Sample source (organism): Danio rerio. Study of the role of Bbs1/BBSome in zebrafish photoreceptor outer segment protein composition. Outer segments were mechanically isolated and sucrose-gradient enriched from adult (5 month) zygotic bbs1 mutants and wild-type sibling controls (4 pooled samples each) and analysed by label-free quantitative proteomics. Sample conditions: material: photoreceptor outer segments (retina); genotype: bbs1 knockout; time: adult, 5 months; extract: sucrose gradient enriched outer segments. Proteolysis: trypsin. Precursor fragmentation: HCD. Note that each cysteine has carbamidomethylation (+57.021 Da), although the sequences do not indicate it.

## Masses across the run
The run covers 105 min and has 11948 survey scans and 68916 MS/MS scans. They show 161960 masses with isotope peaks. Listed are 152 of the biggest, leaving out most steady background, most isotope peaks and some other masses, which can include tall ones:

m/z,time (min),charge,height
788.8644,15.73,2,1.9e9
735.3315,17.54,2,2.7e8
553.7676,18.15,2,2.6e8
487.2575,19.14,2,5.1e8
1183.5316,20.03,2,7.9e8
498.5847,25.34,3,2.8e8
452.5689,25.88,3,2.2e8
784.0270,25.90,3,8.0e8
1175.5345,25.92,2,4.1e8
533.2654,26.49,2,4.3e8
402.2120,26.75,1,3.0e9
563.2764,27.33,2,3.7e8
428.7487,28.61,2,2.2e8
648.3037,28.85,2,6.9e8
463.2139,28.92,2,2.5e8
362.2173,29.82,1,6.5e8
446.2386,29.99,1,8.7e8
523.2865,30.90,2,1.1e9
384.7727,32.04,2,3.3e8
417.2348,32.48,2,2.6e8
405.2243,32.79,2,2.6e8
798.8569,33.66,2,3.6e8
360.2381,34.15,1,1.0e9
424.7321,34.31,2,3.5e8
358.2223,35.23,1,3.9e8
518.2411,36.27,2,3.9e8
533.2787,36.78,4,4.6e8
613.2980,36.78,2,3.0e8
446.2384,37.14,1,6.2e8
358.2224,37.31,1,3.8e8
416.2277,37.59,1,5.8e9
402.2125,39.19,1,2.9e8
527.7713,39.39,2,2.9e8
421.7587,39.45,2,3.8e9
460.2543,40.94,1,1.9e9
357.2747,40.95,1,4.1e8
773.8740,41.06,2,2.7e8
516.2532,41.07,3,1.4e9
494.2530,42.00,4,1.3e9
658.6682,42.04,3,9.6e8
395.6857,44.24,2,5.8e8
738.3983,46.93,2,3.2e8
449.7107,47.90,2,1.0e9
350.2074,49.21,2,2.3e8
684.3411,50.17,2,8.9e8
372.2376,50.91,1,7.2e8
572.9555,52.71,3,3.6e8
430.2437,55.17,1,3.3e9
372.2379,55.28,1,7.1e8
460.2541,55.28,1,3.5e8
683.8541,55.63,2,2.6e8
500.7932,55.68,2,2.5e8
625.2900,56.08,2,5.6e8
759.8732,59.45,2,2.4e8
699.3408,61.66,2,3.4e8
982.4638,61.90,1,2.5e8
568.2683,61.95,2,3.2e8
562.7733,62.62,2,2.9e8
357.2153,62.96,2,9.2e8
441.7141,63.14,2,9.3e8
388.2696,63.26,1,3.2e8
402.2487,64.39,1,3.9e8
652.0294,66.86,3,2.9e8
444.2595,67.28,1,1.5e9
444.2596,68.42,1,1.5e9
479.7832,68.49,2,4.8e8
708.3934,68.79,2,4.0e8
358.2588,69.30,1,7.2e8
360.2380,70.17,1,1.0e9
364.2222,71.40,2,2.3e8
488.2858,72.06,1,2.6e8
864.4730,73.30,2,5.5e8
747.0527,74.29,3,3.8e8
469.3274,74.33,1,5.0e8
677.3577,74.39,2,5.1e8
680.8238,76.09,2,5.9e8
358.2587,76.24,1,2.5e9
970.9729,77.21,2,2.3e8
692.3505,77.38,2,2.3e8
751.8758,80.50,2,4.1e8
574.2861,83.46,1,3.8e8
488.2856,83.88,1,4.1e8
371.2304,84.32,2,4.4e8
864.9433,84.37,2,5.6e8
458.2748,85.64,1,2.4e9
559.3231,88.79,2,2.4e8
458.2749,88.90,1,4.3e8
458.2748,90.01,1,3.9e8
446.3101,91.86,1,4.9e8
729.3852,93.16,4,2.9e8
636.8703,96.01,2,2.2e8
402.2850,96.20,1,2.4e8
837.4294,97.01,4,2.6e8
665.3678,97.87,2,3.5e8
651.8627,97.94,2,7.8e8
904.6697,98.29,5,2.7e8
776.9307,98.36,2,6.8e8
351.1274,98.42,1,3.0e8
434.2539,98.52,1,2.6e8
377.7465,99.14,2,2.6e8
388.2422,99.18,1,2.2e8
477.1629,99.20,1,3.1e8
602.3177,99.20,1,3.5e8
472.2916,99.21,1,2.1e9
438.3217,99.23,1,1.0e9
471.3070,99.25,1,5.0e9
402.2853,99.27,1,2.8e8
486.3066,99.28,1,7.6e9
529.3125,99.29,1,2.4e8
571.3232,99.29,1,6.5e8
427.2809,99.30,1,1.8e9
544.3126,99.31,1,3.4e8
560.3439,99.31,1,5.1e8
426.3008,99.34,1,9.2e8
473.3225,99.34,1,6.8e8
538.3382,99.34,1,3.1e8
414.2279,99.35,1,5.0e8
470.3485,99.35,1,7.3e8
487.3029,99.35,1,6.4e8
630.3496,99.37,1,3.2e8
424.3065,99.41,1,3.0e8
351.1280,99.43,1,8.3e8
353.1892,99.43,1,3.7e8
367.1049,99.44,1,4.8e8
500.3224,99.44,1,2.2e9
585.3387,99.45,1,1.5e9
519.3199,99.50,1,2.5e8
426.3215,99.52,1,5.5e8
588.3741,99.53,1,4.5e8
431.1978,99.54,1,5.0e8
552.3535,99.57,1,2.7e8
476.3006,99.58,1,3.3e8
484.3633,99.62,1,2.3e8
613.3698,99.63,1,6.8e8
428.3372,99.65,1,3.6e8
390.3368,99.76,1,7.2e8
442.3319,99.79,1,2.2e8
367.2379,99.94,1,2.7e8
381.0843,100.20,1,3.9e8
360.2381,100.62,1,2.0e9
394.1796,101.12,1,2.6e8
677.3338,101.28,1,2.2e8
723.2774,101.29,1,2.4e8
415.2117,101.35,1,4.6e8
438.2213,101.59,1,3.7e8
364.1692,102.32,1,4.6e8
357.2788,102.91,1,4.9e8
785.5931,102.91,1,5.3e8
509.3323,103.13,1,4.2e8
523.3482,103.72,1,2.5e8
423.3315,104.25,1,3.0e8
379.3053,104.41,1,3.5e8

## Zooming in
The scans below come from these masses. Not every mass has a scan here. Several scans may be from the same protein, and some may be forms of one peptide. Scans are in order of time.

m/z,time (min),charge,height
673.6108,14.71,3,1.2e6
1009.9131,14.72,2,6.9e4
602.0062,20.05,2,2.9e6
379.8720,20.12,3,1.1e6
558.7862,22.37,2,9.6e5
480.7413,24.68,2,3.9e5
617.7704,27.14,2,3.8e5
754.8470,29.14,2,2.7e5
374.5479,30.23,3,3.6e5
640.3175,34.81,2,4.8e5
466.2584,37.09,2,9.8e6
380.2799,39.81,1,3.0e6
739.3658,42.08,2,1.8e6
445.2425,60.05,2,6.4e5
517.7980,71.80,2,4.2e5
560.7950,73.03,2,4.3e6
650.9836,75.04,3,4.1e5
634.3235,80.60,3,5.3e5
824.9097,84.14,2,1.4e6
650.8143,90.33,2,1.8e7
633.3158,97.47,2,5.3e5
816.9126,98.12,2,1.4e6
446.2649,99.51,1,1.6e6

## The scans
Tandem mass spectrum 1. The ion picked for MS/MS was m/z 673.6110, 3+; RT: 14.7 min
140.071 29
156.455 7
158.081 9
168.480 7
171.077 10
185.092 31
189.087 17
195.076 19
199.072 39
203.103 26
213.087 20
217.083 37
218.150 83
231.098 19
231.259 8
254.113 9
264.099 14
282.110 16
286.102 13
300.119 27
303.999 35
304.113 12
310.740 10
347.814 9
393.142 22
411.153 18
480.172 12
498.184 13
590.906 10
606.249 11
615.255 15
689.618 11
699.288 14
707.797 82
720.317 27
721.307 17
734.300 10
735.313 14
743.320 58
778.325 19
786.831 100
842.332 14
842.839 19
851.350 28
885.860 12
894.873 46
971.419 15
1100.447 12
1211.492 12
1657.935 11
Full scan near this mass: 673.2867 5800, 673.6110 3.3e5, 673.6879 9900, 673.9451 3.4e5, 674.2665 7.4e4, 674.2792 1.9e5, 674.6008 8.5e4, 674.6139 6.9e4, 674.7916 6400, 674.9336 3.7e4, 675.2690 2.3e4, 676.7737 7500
Proposed peptide: ETSESAANEENHSENGDAK, 99%
From: High mobility group nucleosome-binding domain 6 (hmgn6, E7FFT5)
Annotated peaks: int(TS-H2O) at 171.08, int(TS) at 189.09, int(SE-H2O) at 199.07, a2 at 203.10, b2-H2O at 213.09, int(SE) at 217.08, y2 at 218.15, b2 at 231.10, int(SES-H2O) at 286.10, b3-H2O at 300.12, int(SES) at 304.11, y11-H2O 2+ at 606.25, y11 2+ at 615.26, y13-NH3 2+ at 699.29, y13 2+ at 707.80, y7 at 720.32, y14 2+ at 743.32, y15-NH3 2+ at 778.33, y15 2+ at 786.83, y16-NH3 2+ at 842.84, y16 2+ at 851.35, y17-H2O 2+ at 885.86, y17 2+ at 894.87, y9 at 971.42, y11-H2O at 1211.49

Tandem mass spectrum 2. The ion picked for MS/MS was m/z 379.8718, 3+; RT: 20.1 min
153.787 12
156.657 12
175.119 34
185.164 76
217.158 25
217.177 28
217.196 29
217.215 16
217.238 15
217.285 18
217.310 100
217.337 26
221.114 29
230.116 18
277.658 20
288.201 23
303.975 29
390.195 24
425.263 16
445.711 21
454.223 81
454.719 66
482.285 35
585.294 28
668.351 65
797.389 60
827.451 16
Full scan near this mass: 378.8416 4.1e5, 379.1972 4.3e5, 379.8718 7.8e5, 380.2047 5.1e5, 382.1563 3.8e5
Proposed peptide: IVQEGEGHIR, 99%
From: GDP-fucose protein O-fucosyltransferase 1 (pofut1, F1R676)
Annotated peaks: y1 at 175.12, a2 at 185.16, y2 at 288.20, y7-H2O 2+ at 390.20, y3 at 425.26, y8-H2O 2+ at 454.22, y8-NH3 2+ at 454.72, y4 at 482.29, y6 at 668.35, y7 at 797.39

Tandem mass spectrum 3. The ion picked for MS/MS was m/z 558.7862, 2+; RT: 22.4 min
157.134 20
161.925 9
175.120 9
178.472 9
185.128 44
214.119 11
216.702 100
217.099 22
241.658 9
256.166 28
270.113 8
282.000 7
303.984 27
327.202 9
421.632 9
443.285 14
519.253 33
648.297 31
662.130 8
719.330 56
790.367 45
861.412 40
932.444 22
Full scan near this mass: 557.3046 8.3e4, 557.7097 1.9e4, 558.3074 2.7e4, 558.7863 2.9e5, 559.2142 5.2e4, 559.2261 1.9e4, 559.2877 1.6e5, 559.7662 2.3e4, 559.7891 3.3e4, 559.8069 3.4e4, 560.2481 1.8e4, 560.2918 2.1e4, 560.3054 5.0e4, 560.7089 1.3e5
Proposed peptide: LAAAAAEGAESR, 99%
From: Protein phosphatase 1, regulatory (inhibitor) subunit 2 (ppp1r2, Q6P0J0)
Annotated peaks: a2 at 157.13, y1 at 175.12, b2 at 185.13, int(AAA) at 214.12, b3 at 256.17, b4 at 327.20, y5 at 519.25, y6 at 648.30, y7 at 719.33, y8 at 790.37, y9 at 861.41, y10 at 932.44

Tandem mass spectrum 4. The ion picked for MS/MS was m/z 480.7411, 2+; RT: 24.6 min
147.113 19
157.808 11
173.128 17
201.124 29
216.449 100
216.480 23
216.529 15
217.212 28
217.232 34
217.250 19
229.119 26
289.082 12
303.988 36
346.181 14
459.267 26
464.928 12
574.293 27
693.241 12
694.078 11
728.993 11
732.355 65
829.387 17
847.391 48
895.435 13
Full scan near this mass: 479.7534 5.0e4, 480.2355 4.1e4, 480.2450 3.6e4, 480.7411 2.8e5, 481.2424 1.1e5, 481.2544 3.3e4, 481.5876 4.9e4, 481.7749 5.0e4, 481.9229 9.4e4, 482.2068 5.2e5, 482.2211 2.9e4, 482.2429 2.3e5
Proposed peptide: LDGTDINGR, 70% or LDGTDLNGR, 25%
From: Serine/arginine-rich splicing factor 5 (srsf5a, Q6TGT9)
Annotated peaks (best match): a2 at 201.12, b2 at 229.12, y3 at 346.18, y4 at 459.27, y5 at 574.29, y7 at 732.36, y8-H2O at 829.39, y8 at 847.39

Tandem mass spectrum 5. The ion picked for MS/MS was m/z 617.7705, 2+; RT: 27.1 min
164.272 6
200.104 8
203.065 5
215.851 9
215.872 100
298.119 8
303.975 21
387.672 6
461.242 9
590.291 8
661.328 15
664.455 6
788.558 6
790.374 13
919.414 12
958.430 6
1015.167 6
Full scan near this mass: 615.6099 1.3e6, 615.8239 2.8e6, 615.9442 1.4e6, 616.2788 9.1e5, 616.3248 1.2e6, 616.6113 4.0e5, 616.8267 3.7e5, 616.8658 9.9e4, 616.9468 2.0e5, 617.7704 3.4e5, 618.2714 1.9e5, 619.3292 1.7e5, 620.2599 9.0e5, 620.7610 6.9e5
Proposed peptide: EWEEAESQAR, 99%
From: Amyloid beta (A4) precursor-like protein 2 (aplp2, A0A2R8Q4V0)
Annotated peaks: b2-H2O at 298.12, y5 at 590.29, y6 at 661.33, y7 at 790.37, y8 at 919.41

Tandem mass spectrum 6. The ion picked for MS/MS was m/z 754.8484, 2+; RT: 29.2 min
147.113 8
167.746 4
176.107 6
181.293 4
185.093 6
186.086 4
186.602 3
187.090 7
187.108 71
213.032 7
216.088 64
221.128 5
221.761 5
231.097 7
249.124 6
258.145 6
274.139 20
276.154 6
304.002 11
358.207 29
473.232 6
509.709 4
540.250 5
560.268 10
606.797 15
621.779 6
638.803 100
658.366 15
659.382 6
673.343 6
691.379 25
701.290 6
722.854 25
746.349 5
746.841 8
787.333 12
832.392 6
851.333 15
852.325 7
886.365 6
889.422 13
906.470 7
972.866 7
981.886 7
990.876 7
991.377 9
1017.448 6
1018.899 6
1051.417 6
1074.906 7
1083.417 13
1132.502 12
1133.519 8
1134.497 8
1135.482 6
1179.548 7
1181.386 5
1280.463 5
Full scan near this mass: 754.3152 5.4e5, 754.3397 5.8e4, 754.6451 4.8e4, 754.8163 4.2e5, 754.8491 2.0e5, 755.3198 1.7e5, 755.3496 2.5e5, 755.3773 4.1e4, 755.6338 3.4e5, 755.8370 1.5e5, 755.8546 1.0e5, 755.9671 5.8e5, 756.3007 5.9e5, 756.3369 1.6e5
Proposed peptide: FTQDQSELSDPNK, 90%
From: OCIA domain-containing protein 1 (LOC553528, A0A2R8Q2S1)
Annotated peaks: y1 at 147.11, a2 at 221.13, b2 at 249.12, y3 at 358.21, y4 at 473.23, y5 at 560.27, y11-H2O 2+ at 621.78, y6 at 673.34, y8 at 889.42, y10 at 1132.50

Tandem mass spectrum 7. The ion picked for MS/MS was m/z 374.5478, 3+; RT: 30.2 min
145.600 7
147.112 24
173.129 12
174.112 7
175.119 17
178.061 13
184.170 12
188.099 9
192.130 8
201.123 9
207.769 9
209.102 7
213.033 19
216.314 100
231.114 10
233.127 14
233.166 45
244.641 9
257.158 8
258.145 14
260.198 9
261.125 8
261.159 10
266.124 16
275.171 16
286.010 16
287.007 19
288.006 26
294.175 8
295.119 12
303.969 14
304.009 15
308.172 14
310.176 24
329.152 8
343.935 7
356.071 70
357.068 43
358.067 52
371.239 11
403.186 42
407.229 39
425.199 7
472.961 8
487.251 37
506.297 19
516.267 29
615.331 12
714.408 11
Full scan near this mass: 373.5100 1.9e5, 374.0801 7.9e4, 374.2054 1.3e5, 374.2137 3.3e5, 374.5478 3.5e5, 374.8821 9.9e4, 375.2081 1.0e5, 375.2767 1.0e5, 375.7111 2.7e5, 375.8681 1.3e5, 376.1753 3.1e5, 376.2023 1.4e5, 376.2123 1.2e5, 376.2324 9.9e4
Proposed peptide: GHAHIVVPYK with an M+1 precursor, 99%
From: Amyloid beta (A4) precursor-like protein 2 (aplp2, A0A2R8Q4V0)
Annotated peaks: y1 at 147.11, b3 at 266.12, b6 2+ at 308.17, y2 at 310.18, b4 at 403.19, y3 at 407.23, y4 at 506.30, b5 at 516.27, b6 at 615.33, b7 at 714.41

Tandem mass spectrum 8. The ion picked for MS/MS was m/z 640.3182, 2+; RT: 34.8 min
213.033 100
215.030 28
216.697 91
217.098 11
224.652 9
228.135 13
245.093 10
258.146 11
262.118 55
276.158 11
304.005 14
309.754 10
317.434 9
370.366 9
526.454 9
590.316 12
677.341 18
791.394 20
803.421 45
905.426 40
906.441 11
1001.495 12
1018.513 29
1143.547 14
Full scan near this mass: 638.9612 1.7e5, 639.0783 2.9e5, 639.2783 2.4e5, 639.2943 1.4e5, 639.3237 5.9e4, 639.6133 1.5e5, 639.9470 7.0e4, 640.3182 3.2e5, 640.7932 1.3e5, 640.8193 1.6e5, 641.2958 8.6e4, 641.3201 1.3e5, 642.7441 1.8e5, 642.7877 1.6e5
Proposed peptide: FNLNNSSQVEK, 99%
From: Serine/threonine-protein phosphatase 6 regulatory subunit 2 isoform X1 (ppp6r2b, A0AC58HWN3)
Annotated peaks: b2-NH3 at 245.09, y2-H2O at 258.15, b2 at 262.12, y2 at 276.16, y5 at 590.32, y6 at 677.34, y7 at 791.39, b8 at 905.43, y9-NH3 at 1001.50, y9 at 1018.51

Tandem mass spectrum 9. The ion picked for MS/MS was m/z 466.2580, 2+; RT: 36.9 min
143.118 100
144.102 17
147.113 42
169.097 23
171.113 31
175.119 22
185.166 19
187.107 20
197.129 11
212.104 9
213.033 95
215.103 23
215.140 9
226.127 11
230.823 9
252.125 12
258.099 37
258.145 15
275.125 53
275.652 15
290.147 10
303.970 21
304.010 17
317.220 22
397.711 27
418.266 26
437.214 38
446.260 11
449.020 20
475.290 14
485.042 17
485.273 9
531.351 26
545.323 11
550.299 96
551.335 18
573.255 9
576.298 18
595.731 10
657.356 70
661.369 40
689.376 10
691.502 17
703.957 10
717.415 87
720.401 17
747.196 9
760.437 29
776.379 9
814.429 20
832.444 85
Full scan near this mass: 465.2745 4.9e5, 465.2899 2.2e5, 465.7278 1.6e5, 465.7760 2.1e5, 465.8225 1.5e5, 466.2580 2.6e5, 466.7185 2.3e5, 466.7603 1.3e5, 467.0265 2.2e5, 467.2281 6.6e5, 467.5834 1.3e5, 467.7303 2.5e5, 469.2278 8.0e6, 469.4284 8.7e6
Proposed peptide: VDGELTGLK, 99%
From: BAG family molecular chaperone regulator 1 (bag1, A5PLC6)
Annotated peaks: y1 at 147.11, a2 at 187.11, b2 at 215.10, y3 at 317.22, y4 at 418.27, y5 at 531.35, y7 at 717.42, y8-H2O at 814.43, y8 at 832.44

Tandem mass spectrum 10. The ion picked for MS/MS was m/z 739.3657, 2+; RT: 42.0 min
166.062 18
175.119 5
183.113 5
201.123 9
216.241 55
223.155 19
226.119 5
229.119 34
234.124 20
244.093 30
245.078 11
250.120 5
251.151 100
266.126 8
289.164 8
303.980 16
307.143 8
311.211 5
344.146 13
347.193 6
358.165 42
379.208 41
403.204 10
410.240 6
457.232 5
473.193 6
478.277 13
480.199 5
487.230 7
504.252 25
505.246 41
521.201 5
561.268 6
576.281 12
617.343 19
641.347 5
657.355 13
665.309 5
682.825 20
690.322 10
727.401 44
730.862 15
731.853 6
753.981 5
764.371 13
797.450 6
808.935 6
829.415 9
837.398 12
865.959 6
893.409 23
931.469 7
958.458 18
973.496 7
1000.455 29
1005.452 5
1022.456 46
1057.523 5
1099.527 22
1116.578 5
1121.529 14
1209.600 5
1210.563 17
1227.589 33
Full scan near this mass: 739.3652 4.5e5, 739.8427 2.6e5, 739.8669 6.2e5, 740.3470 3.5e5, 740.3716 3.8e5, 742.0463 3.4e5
Proposed peptide: LHQVYFNAPTCK, 99%
From: Synaptophysin (sypa, B0S5B9)
Annotated peaks: a2 at 223.16, b2 at 251.15, int(HQ) at 266.13, y2 at 307.14, b3 at 379.21, b4 at 478.28, y4-H2O at 487.23, y4 at 505.25, y5 at 576.28, b5 at 641.35, y11 2+ at 682.83, y6 at 690.32, precursor-NH3 2+ at 730.86, y7 at 837.40, b8 at 973.50, y8 at 1000.46, y9 at 1099.53, y10-NH3 at 1210.56, y10 at 1227.59

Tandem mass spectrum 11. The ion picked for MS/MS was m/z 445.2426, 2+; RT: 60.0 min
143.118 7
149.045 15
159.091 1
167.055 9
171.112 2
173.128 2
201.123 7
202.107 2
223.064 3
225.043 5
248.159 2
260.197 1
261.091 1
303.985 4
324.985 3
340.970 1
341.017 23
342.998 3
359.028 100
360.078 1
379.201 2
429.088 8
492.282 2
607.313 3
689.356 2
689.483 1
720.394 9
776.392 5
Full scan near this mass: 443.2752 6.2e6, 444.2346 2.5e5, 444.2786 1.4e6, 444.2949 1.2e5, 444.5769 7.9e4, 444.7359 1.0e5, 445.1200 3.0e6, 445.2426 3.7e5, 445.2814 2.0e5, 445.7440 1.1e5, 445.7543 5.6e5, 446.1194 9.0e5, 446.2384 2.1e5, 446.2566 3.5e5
Proposed peptide: ISWQDLK, 90%
From: Serine/arginine-rich splicing factor 5 (srsf5a, Q6TGT9)
Annotated peaks: W immonium at 159.09, a2 at 173.13, b2 at 201.12, y2 at 260.20, y5 at 689.36, y6 at 776.39
Likely co-fragmented peptide: AVLDIMTK [z=2] - b2 at 171.11, y2 at 248.16, y3 at 379.20, y4 at 492.28, y5 at 607.31, y6 at 720.39

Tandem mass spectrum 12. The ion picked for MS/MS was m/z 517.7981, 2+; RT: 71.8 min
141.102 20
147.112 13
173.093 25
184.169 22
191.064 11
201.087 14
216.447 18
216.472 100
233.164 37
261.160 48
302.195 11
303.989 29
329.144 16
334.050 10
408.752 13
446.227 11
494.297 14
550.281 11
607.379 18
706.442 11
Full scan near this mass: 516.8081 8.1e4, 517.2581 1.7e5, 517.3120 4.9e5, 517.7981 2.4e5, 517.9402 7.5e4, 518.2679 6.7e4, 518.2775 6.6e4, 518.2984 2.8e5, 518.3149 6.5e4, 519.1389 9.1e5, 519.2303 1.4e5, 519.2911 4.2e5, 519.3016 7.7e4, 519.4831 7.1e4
Proposed peptide: AEQVISFLK, 99%
From: Serine/threonine-protein phosphatase 6 regulatory subunit 2 isoform X1 (ppp6r2b, A0AC58HWN3)
Annotated peaks: y1 at 147.11, a2 at 173.09, b2 at 201.09, b3 at 329.14, y7-H2O 2+ at 408.75, y4 at 494.30, y5 at 607.38, y6 at 706.44

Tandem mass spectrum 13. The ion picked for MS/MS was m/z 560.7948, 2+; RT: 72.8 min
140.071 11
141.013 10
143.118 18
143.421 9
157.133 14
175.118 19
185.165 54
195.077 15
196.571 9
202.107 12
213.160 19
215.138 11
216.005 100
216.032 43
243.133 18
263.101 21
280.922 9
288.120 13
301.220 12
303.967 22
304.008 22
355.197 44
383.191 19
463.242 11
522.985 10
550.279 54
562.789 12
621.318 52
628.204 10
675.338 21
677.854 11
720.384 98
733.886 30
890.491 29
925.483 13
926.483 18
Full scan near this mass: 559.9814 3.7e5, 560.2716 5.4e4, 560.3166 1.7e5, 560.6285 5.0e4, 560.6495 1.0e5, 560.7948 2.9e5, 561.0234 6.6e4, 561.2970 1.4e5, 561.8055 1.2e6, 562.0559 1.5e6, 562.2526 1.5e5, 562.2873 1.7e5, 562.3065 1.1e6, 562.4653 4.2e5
Proposed peptide: ETGIVAPFMR, 99%
From: Synaptophysin (sypa, B0S5B9)
Annotated peaks: y1 at 175.12, b3 at 288.12, b4-H2O at 383.19, y4 at 550.28, y5 at 621.32, y6 at 720.38, y8 at 890.49

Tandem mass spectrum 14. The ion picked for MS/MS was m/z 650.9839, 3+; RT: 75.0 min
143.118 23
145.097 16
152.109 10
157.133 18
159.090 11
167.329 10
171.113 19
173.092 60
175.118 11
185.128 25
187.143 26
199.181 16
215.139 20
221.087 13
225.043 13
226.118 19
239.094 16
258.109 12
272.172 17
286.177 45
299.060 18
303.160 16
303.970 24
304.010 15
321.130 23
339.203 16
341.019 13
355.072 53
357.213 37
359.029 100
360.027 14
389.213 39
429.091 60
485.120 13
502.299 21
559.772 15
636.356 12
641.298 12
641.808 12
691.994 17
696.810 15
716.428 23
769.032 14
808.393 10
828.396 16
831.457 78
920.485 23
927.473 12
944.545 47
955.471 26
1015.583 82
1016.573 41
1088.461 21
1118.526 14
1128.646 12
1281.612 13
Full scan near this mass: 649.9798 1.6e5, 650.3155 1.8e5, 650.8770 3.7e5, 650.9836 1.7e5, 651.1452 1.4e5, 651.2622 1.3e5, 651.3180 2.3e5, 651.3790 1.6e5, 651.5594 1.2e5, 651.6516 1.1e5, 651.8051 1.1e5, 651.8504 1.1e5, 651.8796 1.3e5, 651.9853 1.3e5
Proposed peptide: VAEQIEYYFGDHNLPR, 90%
From: Lupus La protein isoform X1 (ssb, A0AC58JQB7)
Annotated peaks: a2 at 143.12, b2 at 171.11, y1 at 175.12, y2 at 272.17, y9 2+ at 559.77, y5 at 636.36, y10 2+ at 641.30, y11-H2O 2+ at 696.81, y7 at 808.39, y8 at 955.47, y9 at 1118.53, y10 at 1281.61
Likely co-fragmented peptide: TAIAIDTIINQK [z=2] - b2 at 173.09, b3 at 286.18, b4 at 357.21, y3 at 389.21, y4 at 502.30, y6 at 716.43, y7 at 831.46, y8 at 944.55

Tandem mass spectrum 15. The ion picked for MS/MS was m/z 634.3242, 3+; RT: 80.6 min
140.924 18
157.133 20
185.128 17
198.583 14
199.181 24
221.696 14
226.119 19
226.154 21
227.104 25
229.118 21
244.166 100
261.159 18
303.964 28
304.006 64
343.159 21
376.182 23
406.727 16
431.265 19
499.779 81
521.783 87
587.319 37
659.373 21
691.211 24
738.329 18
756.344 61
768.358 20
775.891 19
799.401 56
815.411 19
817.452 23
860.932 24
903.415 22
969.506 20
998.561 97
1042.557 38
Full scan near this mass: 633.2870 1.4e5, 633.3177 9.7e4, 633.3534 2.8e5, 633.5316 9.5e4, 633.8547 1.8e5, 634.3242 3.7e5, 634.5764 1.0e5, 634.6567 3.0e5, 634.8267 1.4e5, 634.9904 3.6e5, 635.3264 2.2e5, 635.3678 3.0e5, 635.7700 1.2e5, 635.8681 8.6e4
Proposed peptide: GHFQNTAFPELIDAVNK, 90%
From: Retinoblastoma-binding protein 9 (rbbp9, Q1MT41)
Annotated peaks: y2 at 261.16, b6 2+ at 343.16, y4 at 431.27, y9 2+ at 499.78, y6 at 659.37, b7-H2O at 738.33, b7 at 756.34, b8 at 903.42, y9 at 998.56

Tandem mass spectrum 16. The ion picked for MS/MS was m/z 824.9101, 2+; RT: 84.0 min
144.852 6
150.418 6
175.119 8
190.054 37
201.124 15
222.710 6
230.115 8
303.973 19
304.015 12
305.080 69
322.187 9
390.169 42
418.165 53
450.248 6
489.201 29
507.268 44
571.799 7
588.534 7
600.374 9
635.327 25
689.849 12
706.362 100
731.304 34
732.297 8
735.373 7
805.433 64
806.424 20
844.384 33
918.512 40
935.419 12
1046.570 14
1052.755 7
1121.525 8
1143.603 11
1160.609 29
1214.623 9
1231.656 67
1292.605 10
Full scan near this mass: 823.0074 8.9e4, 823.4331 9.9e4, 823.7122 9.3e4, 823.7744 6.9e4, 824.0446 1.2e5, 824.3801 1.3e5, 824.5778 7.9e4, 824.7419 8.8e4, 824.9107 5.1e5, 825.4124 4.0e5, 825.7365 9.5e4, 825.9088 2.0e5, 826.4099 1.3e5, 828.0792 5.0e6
Proposed peptide: (ac)-M(ox)DIANQLVAQGQFR, 99%
From: Synaptophysin (sypa, B0S5B9)
Annotated peaks: y1 at 175.12, b1 at 190.05, b2 at 305.08, y2 at 322.19, a3 at 390.17, b3 at 418.17, y3 at 450.25, b4 at 489.20, y4 at 507.27, y5 at 635.33, y6 at 706.36, b6 at 731.30, y7 at 805.43, b7 at 844.38, y8 at 918.51, y9 at 1046.57, y10-NH3 at 1143.60, y10 at 1160.61, y11-NH3 at 1214.62, y11 at 1231.66

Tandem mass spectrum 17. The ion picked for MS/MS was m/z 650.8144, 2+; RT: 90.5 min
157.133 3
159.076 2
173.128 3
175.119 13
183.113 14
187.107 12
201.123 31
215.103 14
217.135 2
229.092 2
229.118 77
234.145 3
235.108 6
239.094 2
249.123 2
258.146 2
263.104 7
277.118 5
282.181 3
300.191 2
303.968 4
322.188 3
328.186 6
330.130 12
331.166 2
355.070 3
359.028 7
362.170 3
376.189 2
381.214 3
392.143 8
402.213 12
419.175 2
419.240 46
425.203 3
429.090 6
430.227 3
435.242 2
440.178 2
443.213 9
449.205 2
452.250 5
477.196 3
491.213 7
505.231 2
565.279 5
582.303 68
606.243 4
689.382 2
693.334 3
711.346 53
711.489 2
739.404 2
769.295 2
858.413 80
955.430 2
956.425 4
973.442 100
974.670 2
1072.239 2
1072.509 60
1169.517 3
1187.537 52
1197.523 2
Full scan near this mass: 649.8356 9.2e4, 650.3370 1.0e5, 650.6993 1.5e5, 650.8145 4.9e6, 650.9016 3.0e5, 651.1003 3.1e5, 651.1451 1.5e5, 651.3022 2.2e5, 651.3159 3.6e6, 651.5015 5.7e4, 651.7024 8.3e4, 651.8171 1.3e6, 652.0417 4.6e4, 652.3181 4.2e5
Proposed peptide: IDVDFEYPFR, 99%
From: Synaptophysin (sypa, B0S5B9)
Annotated peaks: y1 at 175.12, int(DV-CO) at 187.11, a2 at 201.12, int(DV) at 215.10, b2 at 229.12, int(DF-CO) at 235.11, int(FE-CO) at 249.12, int(DF) at 263.10, int(FE) at 277.12, a3 at 300.19, y2 at 322.19, b3 at 328.19, int(DVD) at 330.13, int(VDF) at 362.17, int(DFE) at 392.14, y3-NH3 at 402.21, y3 at 419.24, b4-H2O at 425.20, int(FEY) at 440.18, b4 at 443.21, int(DVDF) at 477.20, int(VDFE) at 491.21, y4-NH3 at 565.28, y4 at 582.30, y5-H2O at 693.33, y5 at 711.35, y6 at 858.41, y7-H2O at 955.43, y7 at 973.44, y8 at 1072.51, y9-H2O at 1169.52, y9 at 1187.54

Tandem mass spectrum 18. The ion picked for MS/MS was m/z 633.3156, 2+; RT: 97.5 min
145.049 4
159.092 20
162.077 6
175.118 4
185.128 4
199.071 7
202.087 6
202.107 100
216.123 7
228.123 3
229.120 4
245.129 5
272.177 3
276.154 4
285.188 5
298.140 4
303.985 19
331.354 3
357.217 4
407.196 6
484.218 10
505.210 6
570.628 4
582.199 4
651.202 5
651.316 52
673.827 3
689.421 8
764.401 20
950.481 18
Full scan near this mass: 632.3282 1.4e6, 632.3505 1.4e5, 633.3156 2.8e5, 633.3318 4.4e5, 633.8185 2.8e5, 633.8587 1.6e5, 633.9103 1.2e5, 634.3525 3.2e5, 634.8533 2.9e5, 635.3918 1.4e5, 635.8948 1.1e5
Proposed peptide: ESVWLPFMEK, 99%
From: Retinoblastoma-binding protein 9 (rbbp9, Q1MT41)
Annotated peaks: W immonium at 159.09, b2-H2O at 199.07, int(PF) at 245.13, y2 at 276.15, b3-H2O at 298.14, y3 at 407.20, b4-H2O at 484.22, int(PFME) at 505.21, y5 at 651.32, y6 at 764.40, y7 at 950.48

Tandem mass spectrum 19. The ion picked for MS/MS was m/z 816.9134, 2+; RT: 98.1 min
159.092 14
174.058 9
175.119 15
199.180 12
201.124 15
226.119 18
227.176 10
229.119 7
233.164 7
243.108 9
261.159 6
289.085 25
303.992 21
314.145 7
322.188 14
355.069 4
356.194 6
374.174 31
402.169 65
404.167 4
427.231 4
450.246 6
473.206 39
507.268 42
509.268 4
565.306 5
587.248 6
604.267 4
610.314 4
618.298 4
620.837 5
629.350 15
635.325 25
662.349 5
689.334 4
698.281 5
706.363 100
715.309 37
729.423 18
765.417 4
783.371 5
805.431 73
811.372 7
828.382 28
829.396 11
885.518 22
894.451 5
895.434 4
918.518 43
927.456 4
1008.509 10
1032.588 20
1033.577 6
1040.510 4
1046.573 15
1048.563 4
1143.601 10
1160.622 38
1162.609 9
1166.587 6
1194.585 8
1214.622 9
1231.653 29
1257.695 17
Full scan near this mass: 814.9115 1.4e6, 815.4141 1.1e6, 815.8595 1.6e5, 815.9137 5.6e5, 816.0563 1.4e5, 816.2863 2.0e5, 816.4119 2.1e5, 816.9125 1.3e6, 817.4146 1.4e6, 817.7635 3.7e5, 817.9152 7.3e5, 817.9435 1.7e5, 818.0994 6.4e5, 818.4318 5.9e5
Relative to scan 16, this peptide measures about 15.99 Da lighter. The peaks in common include scan 16's y4, y5, y6, y7, y8, y9, y10 and y11. Shifted by that mass: scan 16's b1 to 174.06, b2 to 289.09, b3 to 402.17, b4 to 473.21, b6 to 715.31.
Proposed peptide: (ac)-MDIANQLVAQGQFR, 99%
From: Synaptophysin (sypa, B0S5B9)
Annotated peaks: b1 at 174.06, y1 at 175.12, int(DI-CO) at 201.12, int(DI) at 229.12, int(NQ) at 243.11, b2 at 289.09, int(ANQ) at 314.15, y2 at 322.19, int(NQL) at 356.19, a3 at 374.17, b3 at 402.17, int(IANQ) at 427.23, y3 at 450.25, b4 at 473.21, y4 at 507.27, b5 at 587.25, y5-NH3 at 618.30, y5 at 635.33, y6-NH3 at 689.33, b6-NH3 at 698.28, y6 at 706.36, b6 at 715.31, y7 at 805.43, b7-NH3 at 811.37, y8 at 918.52, b8 at 927.46, y9 at 1046.57, y10 at 1160.62, y11-NH3 at 1214.62, y11 at 1231.65
Likely co-fragmented peptide: TNHLVTVEGGWPQFGVGAEILAR [z=3] - b5 at 565.31, y7 at 729.42, y9 at 885.52, b10 at 1008.51, y10 at 1032.59, b11 at 1194.59, y12 at 1257.70

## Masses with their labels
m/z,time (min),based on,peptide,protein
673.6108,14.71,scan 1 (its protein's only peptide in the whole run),ETSESAANEENHSENGDAK,hmgn6 (rests on one peptide)
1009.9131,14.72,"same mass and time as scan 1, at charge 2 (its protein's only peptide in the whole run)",ETSESAANEENHSENGDAK,hmgn6 (rests on one peptide)
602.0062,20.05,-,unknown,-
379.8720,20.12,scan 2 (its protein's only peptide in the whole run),IVQEGEGHIR,pofut1 (rests on one peptide)
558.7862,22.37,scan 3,LAAAAAEGAESR,ppp1r2
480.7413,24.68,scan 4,LDGTDINGR (I or L uncertain),srsf5a
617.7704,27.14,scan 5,EWEEAESQAR,aplp2
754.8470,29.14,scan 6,FTQDQSELSDPNK,OCIA domain-containing protein 1 (A0A2R8Q2S1)
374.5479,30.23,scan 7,GHAHIVVPYK with an M+1 precursor,aplp2
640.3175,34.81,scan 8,FNLNNSSQVEK,ppp6r2b
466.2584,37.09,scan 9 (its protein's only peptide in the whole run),VDGELTGLK,bag1 (rests on one peptide)
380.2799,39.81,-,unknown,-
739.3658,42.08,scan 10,LHQVYFNAPTCK,sypa
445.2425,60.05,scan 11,ISWQDLK,srsf5a
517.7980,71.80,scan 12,AEQVISFLK,ppp6r2b
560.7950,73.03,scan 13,ETGIVAPFMR,sypa
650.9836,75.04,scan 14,VAEQIEYYFGDHNLPR,ssb
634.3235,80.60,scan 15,GHFQNTAFPELIDAVNK,rbbp9
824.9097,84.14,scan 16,(ac)-M(ox)DIANQLVAQGQFR,sypa
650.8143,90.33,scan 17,IDVDFEYPFR,sypa
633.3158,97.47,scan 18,ESVWLPFMEK,rbbp9
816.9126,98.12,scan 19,(ac)-MDIANQLVAQGQFR,sypa
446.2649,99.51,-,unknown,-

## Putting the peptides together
- Scans 4 and 11: 2 peptides of Serine/arginine-rich splicing factor 5 (srsf5a, Q6TGT9). These scans cover residues 124-130 and 169-177 of its 259 residues.
- Scans 5 and 7: 2 peptides of Amyloid beta (A4) precursor-like protein 2 (aplp2, A0A2R8Q4V0). These scans cover residues 114-123 and 417-426 of its 776 residues.
- Scans 8 and 12: 2 peptides of Serine/threonine-protein phosphatase 6 regulatory subunit 2 isoform X1 (ppp6r2b, A0AC58HWN3). These scans cover residues 5-15 and 136-144 of its 861 residues.
- Scans 10, 13, 16, 17 and 19: 4 peptides of Synaptophysin (sypa, B0S5B9). These scans cover residues 1-14, 61-82 and 220-229 of its 294 residues.
- Scans 15 and 18: 2 peptides of Retinoblastoma-binding protein 9 (rbbp9, Q1MT41). These scans cover residues 51-60 and 163-179 of its 184 residues.